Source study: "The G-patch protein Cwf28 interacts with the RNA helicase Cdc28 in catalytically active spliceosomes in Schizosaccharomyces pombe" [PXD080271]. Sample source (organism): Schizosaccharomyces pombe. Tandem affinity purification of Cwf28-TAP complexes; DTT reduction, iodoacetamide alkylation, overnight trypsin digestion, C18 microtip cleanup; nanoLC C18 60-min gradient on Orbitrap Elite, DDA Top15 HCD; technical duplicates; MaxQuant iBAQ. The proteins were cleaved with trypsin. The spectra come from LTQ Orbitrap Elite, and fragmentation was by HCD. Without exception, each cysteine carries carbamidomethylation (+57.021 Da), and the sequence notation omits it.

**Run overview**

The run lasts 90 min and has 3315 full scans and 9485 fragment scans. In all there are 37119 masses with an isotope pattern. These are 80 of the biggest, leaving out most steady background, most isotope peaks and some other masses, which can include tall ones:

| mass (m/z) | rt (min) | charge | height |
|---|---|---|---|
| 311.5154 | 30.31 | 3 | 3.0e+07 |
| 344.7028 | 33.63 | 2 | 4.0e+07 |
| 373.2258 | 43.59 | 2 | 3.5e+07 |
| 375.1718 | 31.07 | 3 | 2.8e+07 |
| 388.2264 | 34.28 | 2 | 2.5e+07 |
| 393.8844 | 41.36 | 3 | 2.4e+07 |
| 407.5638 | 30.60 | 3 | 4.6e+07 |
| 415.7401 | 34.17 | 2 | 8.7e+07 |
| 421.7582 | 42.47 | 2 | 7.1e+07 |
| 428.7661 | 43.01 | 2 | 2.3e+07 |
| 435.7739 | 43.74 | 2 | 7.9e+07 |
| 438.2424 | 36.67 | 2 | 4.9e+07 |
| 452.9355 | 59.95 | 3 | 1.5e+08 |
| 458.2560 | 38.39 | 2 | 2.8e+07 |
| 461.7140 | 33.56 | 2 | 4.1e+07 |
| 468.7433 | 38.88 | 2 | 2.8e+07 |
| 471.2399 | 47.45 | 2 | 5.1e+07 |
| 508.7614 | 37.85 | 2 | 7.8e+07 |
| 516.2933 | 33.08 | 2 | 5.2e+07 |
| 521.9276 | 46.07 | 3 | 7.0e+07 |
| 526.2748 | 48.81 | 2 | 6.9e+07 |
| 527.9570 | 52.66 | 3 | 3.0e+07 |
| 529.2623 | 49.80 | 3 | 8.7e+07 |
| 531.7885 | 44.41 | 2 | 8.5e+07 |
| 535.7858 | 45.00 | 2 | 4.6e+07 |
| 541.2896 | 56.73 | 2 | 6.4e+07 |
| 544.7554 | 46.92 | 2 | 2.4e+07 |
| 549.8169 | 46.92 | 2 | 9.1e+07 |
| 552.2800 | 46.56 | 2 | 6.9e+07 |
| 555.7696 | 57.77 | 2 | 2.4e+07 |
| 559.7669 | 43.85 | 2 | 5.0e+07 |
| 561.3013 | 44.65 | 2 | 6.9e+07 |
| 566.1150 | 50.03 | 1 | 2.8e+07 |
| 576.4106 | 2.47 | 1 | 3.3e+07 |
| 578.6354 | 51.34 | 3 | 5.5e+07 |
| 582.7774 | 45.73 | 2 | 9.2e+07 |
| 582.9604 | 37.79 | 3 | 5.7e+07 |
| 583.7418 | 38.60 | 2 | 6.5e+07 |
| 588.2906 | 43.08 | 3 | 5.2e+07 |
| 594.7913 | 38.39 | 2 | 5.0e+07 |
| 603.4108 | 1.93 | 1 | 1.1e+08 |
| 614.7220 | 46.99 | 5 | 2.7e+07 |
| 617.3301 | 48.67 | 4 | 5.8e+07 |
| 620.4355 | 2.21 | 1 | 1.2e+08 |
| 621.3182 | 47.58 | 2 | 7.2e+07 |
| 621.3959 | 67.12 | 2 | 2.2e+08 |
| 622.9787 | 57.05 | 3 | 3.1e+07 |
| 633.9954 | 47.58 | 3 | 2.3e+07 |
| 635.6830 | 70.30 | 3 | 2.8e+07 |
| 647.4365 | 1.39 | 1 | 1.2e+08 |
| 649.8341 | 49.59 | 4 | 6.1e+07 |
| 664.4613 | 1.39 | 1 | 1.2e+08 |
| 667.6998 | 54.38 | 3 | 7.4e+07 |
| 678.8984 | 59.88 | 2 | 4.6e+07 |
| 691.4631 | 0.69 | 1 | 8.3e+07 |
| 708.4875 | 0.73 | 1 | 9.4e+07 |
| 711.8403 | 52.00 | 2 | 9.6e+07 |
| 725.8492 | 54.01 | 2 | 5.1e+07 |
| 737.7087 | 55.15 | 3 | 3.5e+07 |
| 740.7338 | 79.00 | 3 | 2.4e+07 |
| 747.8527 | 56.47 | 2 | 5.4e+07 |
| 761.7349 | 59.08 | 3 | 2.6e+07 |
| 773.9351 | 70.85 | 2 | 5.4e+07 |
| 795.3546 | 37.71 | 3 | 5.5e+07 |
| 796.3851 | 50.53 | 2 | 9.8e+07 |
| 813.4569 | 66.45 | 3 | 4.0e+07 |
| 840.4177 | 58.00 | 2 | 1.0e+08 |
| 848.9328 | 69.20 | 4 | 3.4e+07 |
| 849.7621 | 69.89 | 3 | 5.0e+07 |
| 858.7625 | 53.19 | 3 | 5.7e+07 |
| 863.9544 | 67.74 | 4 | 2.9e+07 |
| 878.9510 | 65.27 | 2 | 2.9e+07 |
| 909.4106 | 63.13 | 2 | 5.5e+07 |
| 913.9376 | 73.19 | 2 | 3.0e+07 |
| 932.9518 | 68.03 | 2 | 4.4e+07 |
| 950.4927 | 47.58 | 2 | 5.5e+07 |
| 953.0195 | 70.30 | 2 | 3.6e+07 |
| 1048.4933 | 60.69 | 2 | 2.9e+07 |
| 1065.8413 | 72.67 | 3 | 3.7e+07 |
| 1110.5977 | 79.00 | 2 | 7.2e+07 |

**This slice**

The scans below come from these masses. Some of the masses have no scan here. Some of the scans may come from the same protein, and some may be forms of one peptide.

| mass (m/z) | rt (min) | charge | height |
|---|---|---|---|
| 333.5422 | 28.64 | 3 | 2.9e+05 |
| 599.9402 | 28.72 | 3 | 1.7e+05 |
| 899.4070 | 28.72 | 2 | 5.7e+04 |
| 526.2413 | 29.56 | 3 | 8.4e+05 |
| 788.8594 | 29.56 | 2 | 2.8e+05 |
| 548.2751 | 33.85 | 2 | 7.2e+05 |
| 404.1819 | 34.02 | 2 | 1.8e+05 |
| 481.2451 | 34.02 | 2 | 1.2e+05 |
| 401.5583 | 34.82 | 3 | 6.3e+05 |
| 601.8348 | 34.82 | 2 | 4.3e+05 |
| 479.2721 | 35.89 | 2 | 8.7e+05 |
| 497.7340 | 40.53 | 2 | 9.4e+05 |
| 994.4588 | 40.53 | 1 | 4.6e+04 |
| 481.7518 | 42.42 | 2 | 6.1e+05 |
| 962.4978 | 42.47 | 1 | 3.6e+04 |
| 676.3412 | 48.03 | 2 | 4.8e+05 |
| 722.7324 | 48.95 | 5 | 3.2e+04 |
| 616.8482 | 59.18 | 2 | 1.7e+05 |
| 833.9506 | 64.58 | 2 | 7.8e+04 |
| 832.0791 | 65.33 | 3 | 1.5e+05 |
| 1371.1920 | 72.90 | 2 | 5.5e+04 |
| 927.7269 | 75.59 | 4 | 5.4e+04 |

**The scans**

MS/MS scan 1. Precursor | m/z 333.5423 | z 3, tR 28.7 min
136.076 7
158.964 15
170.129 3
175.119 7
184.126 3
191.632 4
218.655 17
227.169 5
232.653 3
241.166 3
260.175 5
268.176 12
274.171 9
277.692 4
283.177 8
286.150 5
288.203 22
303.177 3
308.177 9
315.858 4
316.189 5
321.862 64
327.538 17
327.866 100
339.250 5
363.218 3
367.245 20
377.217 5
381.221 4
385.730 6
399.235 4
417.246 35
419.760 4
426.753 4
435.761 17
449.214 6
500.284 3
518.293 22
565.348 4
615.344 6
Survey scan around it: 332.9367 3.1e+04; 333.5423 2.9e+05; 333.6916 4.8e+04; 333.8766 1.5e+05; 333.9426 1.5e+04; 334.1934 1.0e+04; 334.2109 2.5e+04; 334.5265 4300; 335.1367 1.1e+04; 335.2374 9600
Annotation:
175.119  y1 +R
288.203  y2 +L
417.246  y3 +E
518.293  y4 +T
615.344  y5 +P
308.177  y5²⁺
435.761  y7²⁺ +RV
241.166  b4²⁺
399.235  y3-H2O
500.284  y4-H2O
426.753  y7-H2O²⁺
268.176  b2-NH3
367.245  b3-NH3
184.126  b3-NH3²⁺
232.653  b4-NH3²⁺
565.348  b5-NH3
283.177  b5-NH3²⁺
327.538  parent-H2O³⁺
327.866  parent-NH3³⁺
First choice: KRVPTELR
Chance of being right: 99%
Not ruled out: none

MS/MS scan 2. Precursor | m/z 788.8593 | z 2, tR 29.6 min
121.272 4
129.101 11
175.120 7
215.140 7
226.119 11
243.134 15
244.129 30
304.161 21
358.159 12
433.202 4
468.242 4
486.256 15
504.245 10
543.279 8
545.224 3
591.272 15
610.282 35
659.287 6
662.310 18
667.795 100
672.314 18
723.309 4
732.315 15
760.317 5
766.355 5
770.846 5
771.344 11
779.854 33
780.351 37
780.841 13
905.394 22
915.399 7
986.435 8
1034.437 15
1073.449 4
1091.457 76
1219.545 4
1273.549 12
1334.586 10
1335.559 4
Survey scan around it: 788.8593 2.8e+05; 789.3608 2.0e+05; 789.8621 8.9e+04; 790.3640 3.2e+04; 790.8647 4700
Annotation:
175.120  y1 +R
304.161  y2 +E
433.202  y3 +E
504.245  y4 +A
591.272  y5 +S
662.310  y6 +A
905.394  y8 +DQ
1034.437  y9 +E
1091.457  y10 +G
1219.545  y11 +K
610.282  y11²⁺
1334.586  y12 +D
667.795  y12²⁺
732.315  y13²⁺ +E
243.134  b2 +LE
358.159  b3 +D
486.256  b4 +K
543.279  b5 +G
672.314  b6 +E
915.399  b8 +DQ
986.435  b9 +A
1273.549  b12 +SAE
1073.449  y10-H2O
659.287  y12-NH3²⁺
723.309  y13-H2O²⁺
468.242  b4-H2O
215.140  a2
779.854  parent-H2O²⁺
780.351  parent-NH3²⁺
244.129  int DK
First choice: LEDKGEDQASAEER
Chance of being right: 99%
Not ruled out: none

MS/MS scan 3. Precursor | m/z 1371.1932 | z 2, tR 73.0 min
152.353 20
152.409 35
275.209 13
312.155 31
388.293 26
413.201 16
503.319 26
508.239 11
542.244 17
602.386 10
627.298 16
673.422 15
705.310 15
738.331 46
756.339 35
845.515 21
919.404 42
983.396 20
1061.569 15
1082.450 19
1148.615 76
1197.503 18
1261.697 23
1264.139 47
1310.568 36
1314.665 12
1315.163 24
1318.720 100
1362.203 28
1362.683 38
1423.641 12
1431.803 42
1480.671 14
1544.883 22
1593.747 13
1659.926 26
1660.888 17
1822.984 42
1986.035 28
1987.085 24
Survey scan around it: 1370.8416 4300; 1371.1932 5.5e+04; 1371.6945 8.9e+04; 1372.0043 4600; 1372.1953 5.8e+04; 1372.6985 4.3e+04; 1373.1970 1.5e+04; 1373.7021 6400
Annotation:
275.209  y2 +KK
388.293  y3 +I
503.319  y4 +D
602.386  y5 +V
673.422  y6 +A
845.515  y8 +AT
1061.569  y10 +TD
1148.615  y11 +S
1261.697  y12 +I
1318.720  y13 +G
1431.803  y14 +L
1544.883  y15 +L
1659.926  y16 +D
1822.984  y17 +Y
1986.035  y18 +Y
1264.139  y23²⁺
1314.665  y24²⁺ +T
312.155  b3 +[Acetyl]-ATP
627.298  b6 +VDT
756.339  b7 +E
919.404  b8 +Y
1082.450  b9 +Y
1197.503  b10 +D
1310.568  b11 +L
1423.641  b12 +L
1480.671  b13 +G
1593.747  b14 +I
508.239  b5-H2O
738.331  b7-H2O
1362.203  parent-H2O²⁺
1362.683  parent-NH3²⁺
413.201  int TPVD
542.244  int PVDTE
705.310  int PVDTEY
1315.163  y24²⁺+i
First choice: [Acetyl]-ATPVDTEYYDLLGISTDATAVDIKK
Chance of being right: 99%
Not ruled out: none

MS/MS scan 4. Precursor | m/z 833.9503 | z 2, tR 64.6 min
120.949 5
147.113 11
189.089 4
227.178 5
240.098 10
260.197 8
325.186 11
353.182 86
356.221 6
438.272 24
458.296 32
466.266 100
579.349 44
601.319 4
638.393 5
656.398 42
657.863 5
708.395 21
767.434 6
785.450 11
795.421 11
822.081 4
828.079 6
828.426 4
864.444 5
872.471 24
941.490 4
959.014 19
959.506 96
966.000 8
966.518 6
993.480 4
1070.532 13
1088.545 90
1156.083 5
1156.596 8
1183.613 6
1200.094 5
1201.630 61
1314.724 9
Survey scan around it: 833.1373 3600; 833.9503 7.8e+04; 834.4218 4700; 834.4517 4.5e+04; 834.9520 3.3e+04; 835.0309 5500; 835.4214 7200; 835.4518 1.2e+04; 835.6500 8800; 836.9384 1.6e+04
Annotation:
147.113  y1 +K
260.197  y2 +I
458.296  y4 +PT
656.398  y6 +PT
872.471  y8 +SE
959.506  y9 +S
1088.545  y10 +E
1201.630  y11 +L
601.319  y11²⁺
1314.724  y12 +L
657.863  y12²⁺
240.098  b2 +[Gln->pyro-Glu]-QQ
353.182  b3 +L
466.266  b4 +L
579.349  b5 +L
708.395  b6 +E
795.421  b7 +S
638.393  y6-H2O
767.434  y7-H2O
941.490  y9-H2O
1070.532  y10-H2O
1183.613  y11-H2O
864.444  b8-H2O
993.480  b9-H2O
325.186  a3
438.272  a4
356.221  int LLE
First choice: [Gln->pyro-Glu]-QQLLLESSEPTPTIK
Chance of being right: 99%
Not ruled out: none

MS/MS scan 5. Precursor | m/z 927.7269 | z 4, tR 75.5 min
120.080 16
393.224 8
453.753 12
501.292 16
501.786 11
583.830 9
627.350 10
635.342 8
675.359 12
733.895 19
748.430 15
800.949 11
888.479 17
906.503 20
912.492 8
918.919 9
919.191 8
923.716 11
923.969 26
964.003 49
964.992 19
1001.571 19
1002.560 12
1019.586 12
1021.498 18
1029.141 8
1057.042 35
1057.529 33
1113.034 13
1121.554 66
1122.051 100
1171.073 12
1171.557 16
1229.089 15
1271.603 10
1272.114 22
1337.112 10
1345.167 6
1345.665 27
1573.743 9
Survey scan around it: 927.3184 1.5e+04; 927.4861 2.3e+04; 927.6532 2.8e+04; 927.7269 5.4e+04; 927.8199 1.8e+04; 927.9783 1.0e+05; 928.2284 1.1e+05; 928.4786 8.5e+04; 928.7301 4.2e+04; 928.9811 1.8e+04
Annotation:
964.003  y16²⁺
1021.498  y17²⁺ +D
1057.042  y18²⁺ +A
1121.554  y19²⁺ +E
1171.073  y20²⁺ +V
1271.603  y22²⁺ +SN
1345.167  y23²⁺ +F
393.224  b4
635.342  b6 +LE
748.430  b7 +I
906.503  b9 +GT
453.753  b9²⁺
1019.586  b10 +I
583.830  b11²⁺ +F
627.350  b12²⁺ +S
733.895  b14²⁺ +NV
1113.034  y19-NH3²⁺
888.479  b9-H2O
1001.571  b10-H2O
501.292  b10-H2O²⁺
675.359  b13-H2O²⁺
120.080  Imm-F
1122.051  y19²⁺+i
1272.114  y22²⁺+i
First choice: AHALLEIGTIFSNVEADPDDPNRIFENLILENK
Chance of being right: 90%
Not ruled out: none

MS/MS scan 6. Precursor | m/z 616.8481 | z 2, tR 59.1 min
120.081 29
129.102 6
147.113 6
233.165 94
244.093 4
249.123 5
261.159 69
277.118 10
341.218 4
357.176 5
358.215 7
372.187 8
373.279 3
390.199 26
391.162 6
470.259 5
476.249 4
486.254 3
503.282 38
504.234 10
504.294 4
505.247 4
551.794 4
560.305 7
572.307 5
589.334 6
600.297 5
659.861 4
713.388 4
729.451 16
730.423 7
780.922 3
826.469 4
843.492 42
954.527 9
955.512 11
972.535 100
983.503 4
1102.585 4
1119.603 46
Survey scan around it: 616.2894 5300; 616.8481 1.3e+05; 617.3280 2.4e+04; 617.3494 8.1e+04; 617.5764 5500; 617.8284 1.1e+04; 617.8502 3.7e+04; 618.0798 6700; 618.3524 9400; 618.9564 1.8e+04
Annotation:
147.113  y1 +K
503.282  y4 +LEN
729.451  y6 +LI
1119.603  y9 +FEN
560.305  y9²⁺
261.159  b2 +IF
390.199  b3 +E
730.423  b6 +NLI
843.492  b7 +L
972.535  b8 +E
129.102  y1-H2O
486.254  y4-NH3
1102.585  y9-NH3
551.794  y9-NH3²⁺
372.187  b3-H2O
600.297  b5-NH3
713.388  b6-NH3
826.469  b7-NH3
954.527  b8-H2O
955.512  b8-NH3
233.165  a2
244.093  int EN
249.123  int FE-CO
277.118  int FE
341.218  int NLI
357.176  int ENL
391.162  int FEN
470.259  int ENLI
120.081  Imm-F
First choice: IFENLILENK
Chance of being right: 99%
Not ruled out: none

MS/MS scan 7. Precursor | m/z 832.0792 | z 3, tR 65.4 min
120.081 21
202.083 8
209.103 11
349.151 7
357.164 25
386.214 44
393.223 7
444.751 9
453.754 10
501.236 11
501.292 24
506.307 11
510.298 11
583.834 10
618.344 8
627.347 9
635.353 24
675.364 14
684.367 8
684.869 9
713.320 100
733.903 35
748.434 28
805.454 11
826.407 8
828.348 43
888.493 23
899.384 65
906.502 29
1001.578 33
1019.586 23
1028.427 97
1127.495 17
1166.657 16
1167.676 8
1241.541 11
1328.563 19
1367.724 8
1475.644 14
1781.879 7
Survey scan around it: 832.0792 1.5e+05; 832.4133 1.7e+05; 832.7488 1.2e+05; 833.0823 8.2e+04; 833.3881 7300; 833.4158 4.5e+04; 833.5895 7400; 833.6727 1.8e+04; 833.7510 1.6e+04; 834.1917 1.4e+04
Against scan 5, the neutral mass is about 1213.66 Da lighter. Recurring here: that scan's b6, b7, b9, b9²⁺, b10, b11²⁺, b12²⁺ and b14²⁺. Shifted by that mass, divided by the ion's charge: scan 5's y16²⁺ to 357.164 (y6²⁺ here).
Annotation:
386.214  y3 +PNR
501.236  y4 +D
713.320  y6 +PD
357.164  y6²⁺
828.348  y7 +D
899.384  y8 +A
1028.427  y9 +E
1127.495  y10 +V
1241.541  y11 +N
1328.563  y12 +S
1475.644  y13 +F
209.103  b2 +AH
393.223  b4 +AL
506.307  b5 +L
635.353  b6 +E
748.434  b7 +I
805.454  b8 +G
906.502  b9 +T
453.754  b9²⁺
1019.586  b10 +I
510.298  b10²⁺
1166.657  b11 +F
583.834  b11²⁺
627.347  b12²⁺ +S
1367.724  b13 +N
684.367  b13²⁺
733.903  b14²⁺ +V
888.493  b9-H2O
444.751  b9-H2O²⁺
1001.578  b10-H2O
501.292  b10-H2O²⁺
618.344  b12-H2O²⁺
675.364  b13-H2O²⁺
826.407  parent-NH3³⁺
202.083  int SN
349.151  int FSN
120.081  Imm-F
684.869  b13²⁺+i
First choice: AHALLEIGTIFSNVEADPDDPNR
Chance of being right: 99%
Not ruled out: none

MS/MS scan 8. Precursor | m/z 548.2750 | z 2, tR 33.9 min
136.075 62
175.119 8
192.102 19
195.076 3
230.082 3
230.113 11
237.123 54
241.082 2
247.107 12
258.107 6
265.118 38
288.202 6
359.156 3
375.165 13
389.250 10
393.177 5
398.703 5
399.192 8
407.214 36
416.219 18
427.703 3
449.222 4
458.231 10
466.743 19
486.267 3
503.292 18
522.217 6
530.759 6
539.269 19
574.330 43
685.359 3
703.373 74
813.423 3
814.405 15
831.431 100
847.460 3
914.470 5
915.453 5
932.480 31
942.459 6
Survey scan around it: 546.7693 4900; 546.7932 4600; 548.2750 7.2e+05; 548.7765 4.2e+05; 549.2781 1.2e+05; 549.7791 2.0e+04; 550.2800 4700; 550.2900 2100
Annotation:
175.119  y1 +R
288.202  y2 +L
389.250  y3 +T
503.292  y4 +N
574.330  y5 +A
703.373  y6 +E
831.431  y7 +Q
416.219  y7²⁺
932.480  y8 +T
466.743  y8²⁺
265.118  b2 +YT
393.177  b3 +Q
522.217  b4 +E
486.267  y4-NH3
685.359  y6-H2O
813.423  y7-H2O
814.405  y7-NH3
407.214  y7-H2O²⁺
914.470  y8-H2O
915.453  y8-NH3
458.231  y8-NH3²⁺
247.107  b2-H2O
375.165  b3-H2O
237.123  a2
539.269  parent-H2O²⁺
230.113  int TQ
258.107  int QE
359.156  int TQE
136.075  Imm-Y
First choice: YTQEANTLR
Chance of being right: 99%
Not ruled out: none

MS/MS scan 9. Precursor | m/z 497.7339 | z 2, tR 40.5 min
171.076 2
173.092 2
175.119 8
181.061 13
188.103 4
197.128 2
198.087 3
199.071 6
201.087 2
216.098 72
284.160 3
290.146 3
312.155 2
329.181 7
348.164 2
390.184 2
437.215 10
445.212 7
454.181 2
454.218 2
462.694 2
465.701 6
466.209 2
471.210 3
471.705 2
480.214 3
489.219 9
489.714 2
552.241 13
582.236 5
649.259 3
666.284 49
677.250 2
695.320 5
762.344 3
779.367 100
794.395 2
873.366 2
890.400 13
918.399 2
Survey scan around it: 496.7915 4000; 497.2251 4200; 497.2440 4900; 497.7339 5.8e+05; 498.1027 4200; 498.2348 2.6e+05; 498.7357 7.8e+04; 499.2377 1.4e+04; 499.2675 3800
Annotation:
175.119  y1 +R
290.146  y2 +D
437.215  y3 +F
552.241  y4 +D
666.284  y5 +N
779.367  y6 +L
390.184  y6²⁺
454.218  y7²⁺ +Q
216.098  b2 +SQ
329.181  b3 +L
649.259  y5-NH3
762.344  y6-NH3
890.400  y7-NH3
445.212  y7-H2O²⁺
198.087  b2-H2O
199.071  b2-NH3
312.155  b3-NH3
188.103  a2
489.219  parent-NH3²⁺
First choice: SQLNDFDR
Chance of being right: 99%
Not ruled out: none

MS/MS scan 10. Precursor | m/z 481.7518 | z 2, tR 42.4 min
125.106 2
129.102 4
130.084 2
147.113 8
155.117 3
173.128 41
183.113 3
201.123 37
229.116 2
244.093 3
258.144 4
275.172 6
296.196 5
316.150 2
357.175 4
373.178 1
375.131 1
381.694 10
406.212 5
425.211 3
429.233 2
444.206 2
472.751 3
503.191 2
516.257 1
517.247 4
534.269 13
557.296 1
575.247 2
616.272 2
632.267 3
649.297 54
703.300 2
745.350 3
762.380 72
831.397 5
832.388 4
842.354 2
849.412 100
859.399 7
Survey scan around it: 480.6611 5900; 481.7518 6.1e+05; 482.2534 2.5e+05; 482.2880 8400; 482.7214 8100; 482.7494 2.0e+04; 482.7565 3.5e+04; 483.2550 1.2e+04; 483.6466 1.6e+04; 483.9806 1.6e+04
Annotation:
147.113  y1 +K
275.172  y2 +Q
406.212  y3 +M
534.269  y4 +Q
649.297  y5 +D
762.380  y6 +I
381.694  y6²⁺
849.412  y7 +S
425.211  y7²⁺
201.123  b2 +LS
429.233  b4 +ID
557.296  b5 +Q
129.102  y1-H2O
130.084  y1-NH3
258.144  y2-NH3
516.257  y4-H2O
517.247  y4-NH3
632.267  y5-NH3
316.150  y5-H2O²⁺
745.350  y6-NH3
373.178  y6-NH3²⁺
831.397  y7-H2O
832.388  y7-NH3
183.113  b2-H2O
296.196  b3-H2O
173.128  a2
472.751  parent-H2O²⁺
229.116  int ID
244.093  int DQ
357.175  int IDQ
375.131  int DQM
444.206  int SIDQ
503.191  int DQMQ
First choice: LSIDQMQK
Chance of being right: 99%
Not ruled out: none

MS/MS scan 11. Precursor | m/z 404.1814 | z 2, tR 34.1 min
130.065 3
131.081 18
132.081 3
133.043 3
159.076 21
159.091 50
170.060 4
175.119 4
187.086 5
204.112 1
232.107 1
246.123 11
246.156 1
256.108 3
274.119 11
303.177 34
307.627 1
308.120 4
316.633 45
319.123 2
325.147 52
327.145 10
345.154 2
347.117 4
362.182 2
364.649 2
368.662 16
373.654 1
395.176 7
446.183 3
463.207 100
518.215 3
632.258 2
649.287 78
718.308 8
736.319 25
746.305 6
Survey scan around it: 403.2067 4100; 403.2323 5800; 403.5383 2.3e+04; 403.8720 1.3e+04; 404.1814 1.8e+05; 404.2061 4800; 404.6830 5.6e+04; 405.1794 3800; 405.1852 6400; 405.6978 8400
Annotation:
175.119  y1 +R
246.156  y2 +A
303.177  y3 +G
463.207  y4 +C
232.107  y4²⁺
649.287  y5 +W
325.147  y5²⁺
736.319  y6 +S
368.662  y6²⁺
159.076  b2 +AS
345.154  b3 +W
446.183  y4-NH3
632.258  y5-NH3
316.633  y5-NH3²⁺
718.308  y6-H2O
327.145  b3-H2O
131.081  a2
395.176  parent-H2O²⁺
246.123  int SW-CO
256.108  int SW-H2O
274.119  int SW
319.123  int WC-CO
347.117  int WC
133.043  Imm-C(cam)
159.091  Imm-W
First choice: ASWCGAR
Chance of being right: 99%
Not ruled out: none

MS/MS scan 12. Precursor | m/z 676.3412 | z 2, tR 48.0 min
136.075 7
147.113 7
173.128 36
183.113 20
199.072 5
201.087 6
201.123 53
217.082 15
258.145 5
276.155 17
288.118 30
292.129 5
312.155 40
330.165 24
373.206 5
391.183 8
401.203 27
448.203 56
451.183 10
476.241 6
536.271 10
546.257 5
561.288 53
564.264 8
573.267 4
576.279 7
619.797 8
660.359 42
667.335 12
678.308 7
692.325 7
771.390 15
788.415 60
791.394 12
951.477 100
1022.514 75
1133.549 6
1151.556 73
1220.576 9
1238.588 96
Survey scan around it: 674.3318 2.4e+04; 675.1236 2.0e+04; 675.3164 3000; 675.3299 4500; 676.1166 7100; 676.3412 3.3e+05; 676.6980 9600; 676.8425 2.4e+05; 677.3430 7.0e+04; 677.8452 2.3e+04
Annotation:
147.113  y1 +K
276.155  y2 +E
391.183  y3 +D
448.203  y4 +G
561.288  y5 +L
660.359  y6 +V
788.415  y7 +Q
951.477  y8 +Y
476.241  y8²⁺
1022.514  y9 +A
1151.556  y10 +E
576.279  y10²⁺
1238.588  y11 +S
619.797  y11²⁺
201.123  b2 +IS
330.165  b3 +E
401.203  b4 +A
564.264  b5 +Y
692.325  b6 +Q
791.394  b7 +V
258.145  y2-H2O
771.390  y7-NH3
1133.549  y10-H2O
1220.576  y11-H2O
183.113  b2-H2O
312.155  b3-H2O
546.257  b5-H2O
173.128  a2
373.206  a4
536.271  a5
667.335  parent-H2O²⁺
199.072  int SE-H2O
201.087  int EA
217.082  int SE
288.118  int SEA
292.129  int YQ
451.183  int SEAY
136.075  Imm-Y
First choice: ISEAYQVLGDEK
Chance of being right: 99%
Not ruled out: none

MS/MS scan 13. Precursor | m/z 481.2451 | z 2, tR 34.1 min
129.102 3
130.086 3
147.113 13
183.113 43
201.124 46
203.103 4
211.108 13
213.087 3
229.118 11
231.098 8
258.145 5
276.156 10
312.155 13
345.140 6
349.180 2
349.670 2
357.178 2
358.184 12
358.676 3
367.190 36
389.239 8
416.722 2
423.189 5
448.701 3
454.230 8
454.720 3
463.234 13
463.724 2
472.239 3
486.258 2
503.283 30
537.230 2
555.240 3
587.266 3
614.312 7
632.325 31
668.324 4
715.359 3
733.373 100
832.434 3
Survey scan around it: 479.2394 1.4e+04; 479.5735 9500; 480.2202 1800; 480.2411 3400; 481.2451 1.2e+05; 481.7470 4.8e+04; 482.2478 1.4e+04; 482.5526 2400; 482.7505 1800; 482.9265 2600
Annotation:
147.113  y1 +K
276.156  y2 +E
389.239  y3 +L
503.283  y4 +N
632.325  y5 +E
733.373  y6 +T
367.190  y6²⁺
832.434  y7 +V
416.722  y7²⁺
229.118  b2 +EV
129.102  y1-H2O
130.086  y1-NH3
258.145  y2-H2O
486.258  y4-NH3
614.312  y5-H2O
715.359  y6-H2O
358.184  y6-H2O²⁺
358.676  y6-NH3²⁺
211.108  b2-H2O
312.155  b3-H2O
555.240  b5-H2O
668.324  b6-H2O
201.124  a2
472.239  parent-H2O²⁺
203.103  int TE-CO
213.087  int TE-H2O
231.098  int TE
345.140  int TEN
357.178  int ENL
First choice: EVTENLEK
Chance of being right: 99%
Not ruled out: none

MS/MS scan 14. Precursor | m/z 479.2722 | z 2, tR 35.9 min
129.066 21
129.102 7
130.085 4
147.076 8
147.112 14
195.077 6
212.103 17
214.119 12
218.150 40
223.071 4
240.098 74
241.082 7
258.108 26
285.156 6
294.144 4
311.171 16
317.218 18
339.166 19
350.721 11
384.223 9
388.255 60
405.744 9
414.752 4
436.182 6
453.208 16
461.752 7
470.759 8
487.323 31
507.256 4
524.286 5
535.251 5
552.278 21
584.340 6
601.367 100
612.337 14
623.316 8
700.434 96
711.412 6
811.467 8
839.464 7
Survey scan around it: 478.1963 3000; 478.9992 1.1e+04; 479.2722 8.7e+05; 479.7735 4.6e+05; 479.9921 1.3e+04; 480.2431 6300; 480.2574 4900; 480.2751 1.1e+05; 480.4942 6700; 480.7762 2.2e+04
Annotation:
147.112  y1 +K
218.150  y2 +A
317.218  y3 +V
388.255  y4 +A
487.323  y5 +V
601.367  y6 +N
700.434  y7 +V
350.721  y7²⁺
414.752  y8²⁺ +Q
258.108  b2 +EQ
129.102  y1-H2O
130.085  y1-NH3
584.340  y6-NH3
811.467  y8-NH3
240.098  b2-H2O
241.082  b2-NH3
339.166  b3-H2O
453.208  b4-H2O
552.278  b5-H2O
623.316  b6-H2O
470.759  parent-NH3²⁺
214.119  int VN
285.156  int NVA
384.223  int VNVA
First choice: EQVNVAVAK
Chance of being right: 99%
Not ruled out: none

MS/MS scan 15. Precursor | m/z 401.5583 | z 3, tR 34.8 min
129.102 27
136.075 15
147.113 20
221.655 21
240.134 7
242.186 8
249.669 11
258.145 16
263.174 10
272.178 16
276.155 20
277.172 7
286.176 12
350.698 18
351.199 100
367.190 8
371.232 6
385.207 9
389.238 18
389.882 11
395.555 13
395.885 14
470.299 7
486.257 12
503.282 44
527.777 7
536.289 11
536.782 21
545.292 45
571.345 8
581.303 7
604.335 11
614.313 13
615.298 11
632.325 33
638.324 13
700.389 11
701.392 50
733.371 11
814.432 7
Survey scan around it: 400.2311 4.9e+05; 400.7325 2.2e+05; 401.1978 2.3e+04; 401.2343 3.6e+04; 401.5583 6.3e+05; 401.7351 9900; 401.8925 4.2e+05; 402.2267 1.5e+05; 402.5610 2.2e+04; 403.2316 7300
Compared with scan 13, the neutral mass is about 241.18 Da heavier. The peaks in common include scan 13's y1, y2, y3, y4, y5, y6 and y6²⁺. Shifted by that mass: that scan's b2 to 470.299 (b4 here).
Annotation:
147.113  y1 +K
276.155  y2 +E
389.238  y3 +L
503.282  y4 +N
632.325  y5 +E
733.371  y6 +T
367.190  y6²⁺
545.292  y9²⁺ +KEV
242.186  b2 +IK
371.232  b3 +E
470.299  b4 +V
571.345  b5 +T
286.176  b5²⁺
700.389  b6 +E
350.698  b6²⁺
814.432  b7 +N
129.102  y1-H2O
258.145  y2-H2O
486.257  y4-NH3
614.313  y5-H2O
615.298  y5-NH3
536.289  y9-H2O²⁺
536.782  y9-NH3²⁺
277.172  b5-H2O²⁺
395.555  parent-H2O³⁺
395.885  parent-NH3³⁺
First choice: IKEVTENLEK
Chance of being right: 99%
Not ruled out: none

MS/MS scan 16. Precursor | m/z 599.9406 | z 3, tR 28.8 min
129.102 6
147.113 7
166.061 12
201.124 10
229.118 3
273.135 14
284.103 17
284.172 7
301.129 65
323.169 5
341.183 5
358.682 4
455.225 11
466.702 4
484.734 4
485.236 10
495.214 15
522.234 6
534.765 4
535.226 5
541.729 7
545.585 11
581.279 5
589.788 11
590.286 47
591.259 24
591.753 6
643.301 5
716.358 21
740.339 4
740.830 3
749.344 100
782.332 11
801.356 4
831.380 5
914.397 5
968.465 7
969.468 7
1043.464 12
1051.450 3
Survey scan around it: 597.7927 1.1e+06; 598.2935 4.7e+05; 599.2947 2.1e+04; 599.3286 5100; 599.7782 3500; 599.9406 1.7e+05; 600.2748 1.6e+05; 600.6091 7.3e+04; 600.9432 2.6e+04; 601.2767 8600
Annotation:
147.113  y1 +K
716.358  y7
358.682  y7²⁺
831.380  y8 +D
1043.464  y10 +PD
522.234  y10²⁺
643.301  y12²⁺ +KN
749.344  y14²⁺ +PD
545.585  y15³⁺ +H
301.129  b2 +YH
541.729  b9²⁺
129.102  y1-H2O
740.339  y14-H2O²⁺
740.830  y14-NH3²⁺
273.135  a2
341.183  int PDK
455.225  int PDKN
First choice: YHPDKNPDDPQGASEK
Chance of being right: 90%
Not ruled out: none

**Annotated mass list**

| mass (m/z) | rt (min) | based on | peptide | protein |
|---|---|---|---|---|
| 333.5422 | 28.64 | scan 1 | KRVPTELR | SPAC4H3.01 |
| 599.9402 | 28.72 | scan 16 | YHPDKNPDDPQGASEK | SPAC4H3.01 |
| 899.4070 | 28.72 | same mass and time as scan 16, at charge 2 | YHPDKNPDDPQGASEK | SPAC4H3.01 |
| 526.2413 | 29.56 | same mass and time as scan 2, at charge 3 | LEDKGEDQASAEER | SPAC4H3.01 |
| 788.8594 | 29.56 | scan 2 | LEDKGEDQASAEER | SPAC4H3.01 |
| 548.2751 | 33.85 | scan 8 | YTQEANTLR | SPAC4H3.01 |
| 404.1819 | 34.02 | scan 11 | ASWCGAR | SPAC4H3.01 |
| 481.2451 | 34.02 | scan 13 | EVTENLEK | SPAC4H3.01 |
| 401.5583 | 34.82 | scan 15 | IKEVTENLEK | SPAC4H3.01 |
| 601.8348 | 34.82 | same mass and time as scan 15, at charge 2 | IKEVTENLEK | SPAC4H3.01 |
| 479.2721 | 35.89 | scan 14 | EQVNVAVAK | rpl14 |
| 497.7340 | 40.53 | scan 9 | SQLNDFDR | rpl14 |
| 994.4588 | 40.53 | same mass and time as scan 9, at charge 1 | SQLNDFDR | rpl14 |
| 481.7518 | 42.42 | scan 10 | LSIDQMQK | SPAC4H3.01 |
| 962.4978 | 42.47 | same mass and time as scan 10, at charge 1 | LSIDQMQK | SPAC4H3.01 |
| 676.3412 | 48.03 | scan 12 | ISEAYQVLGDEK | SPAC4H3.01 |
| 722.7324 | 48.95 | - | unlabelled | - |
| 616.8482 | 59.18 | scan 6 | IFENLILENK | SPAC4H3.01 |
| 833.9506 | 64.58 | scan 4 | [Gln->pyro-Glu]-QQLLLESSEPTPTIK | SPAC4H3.01 |
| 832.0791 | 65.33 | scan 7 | AHALLEIGTIFSNVEADPDDPNR | SPAC4H3.01 |
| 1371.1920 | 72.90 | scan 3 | [Acetyl]-ATPVDTEYYDLLGISTDATAVDIKK | SPAC4H3.01 |
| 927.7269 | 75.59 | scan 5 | AHALLEIGTIFSNVEADPDDPNRIFENLILENK | SPAC4H3.01 |

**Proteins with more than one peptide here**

- Scans 1, 2, 3, 4, 5, 6, 7, 8, 10, 11, 12, 13, 15 and 16: 14 peptides of Uncharacterized J domain-containing protein C4H3.01 (SPAC4H3.01, Q10209). These scans cover residues 2-26, 35-50, 54-65, 130-144, 177-186, 208-216, 276-297, 311-317, 334-341 and 345-377 of its 392 residues.
- Scans 9 and 14: 2 peptides of Large ribosomal subunit protein eL14 (rpl14, O94238). These scans cover residues 103-110 and 122-130 of its 134 residues.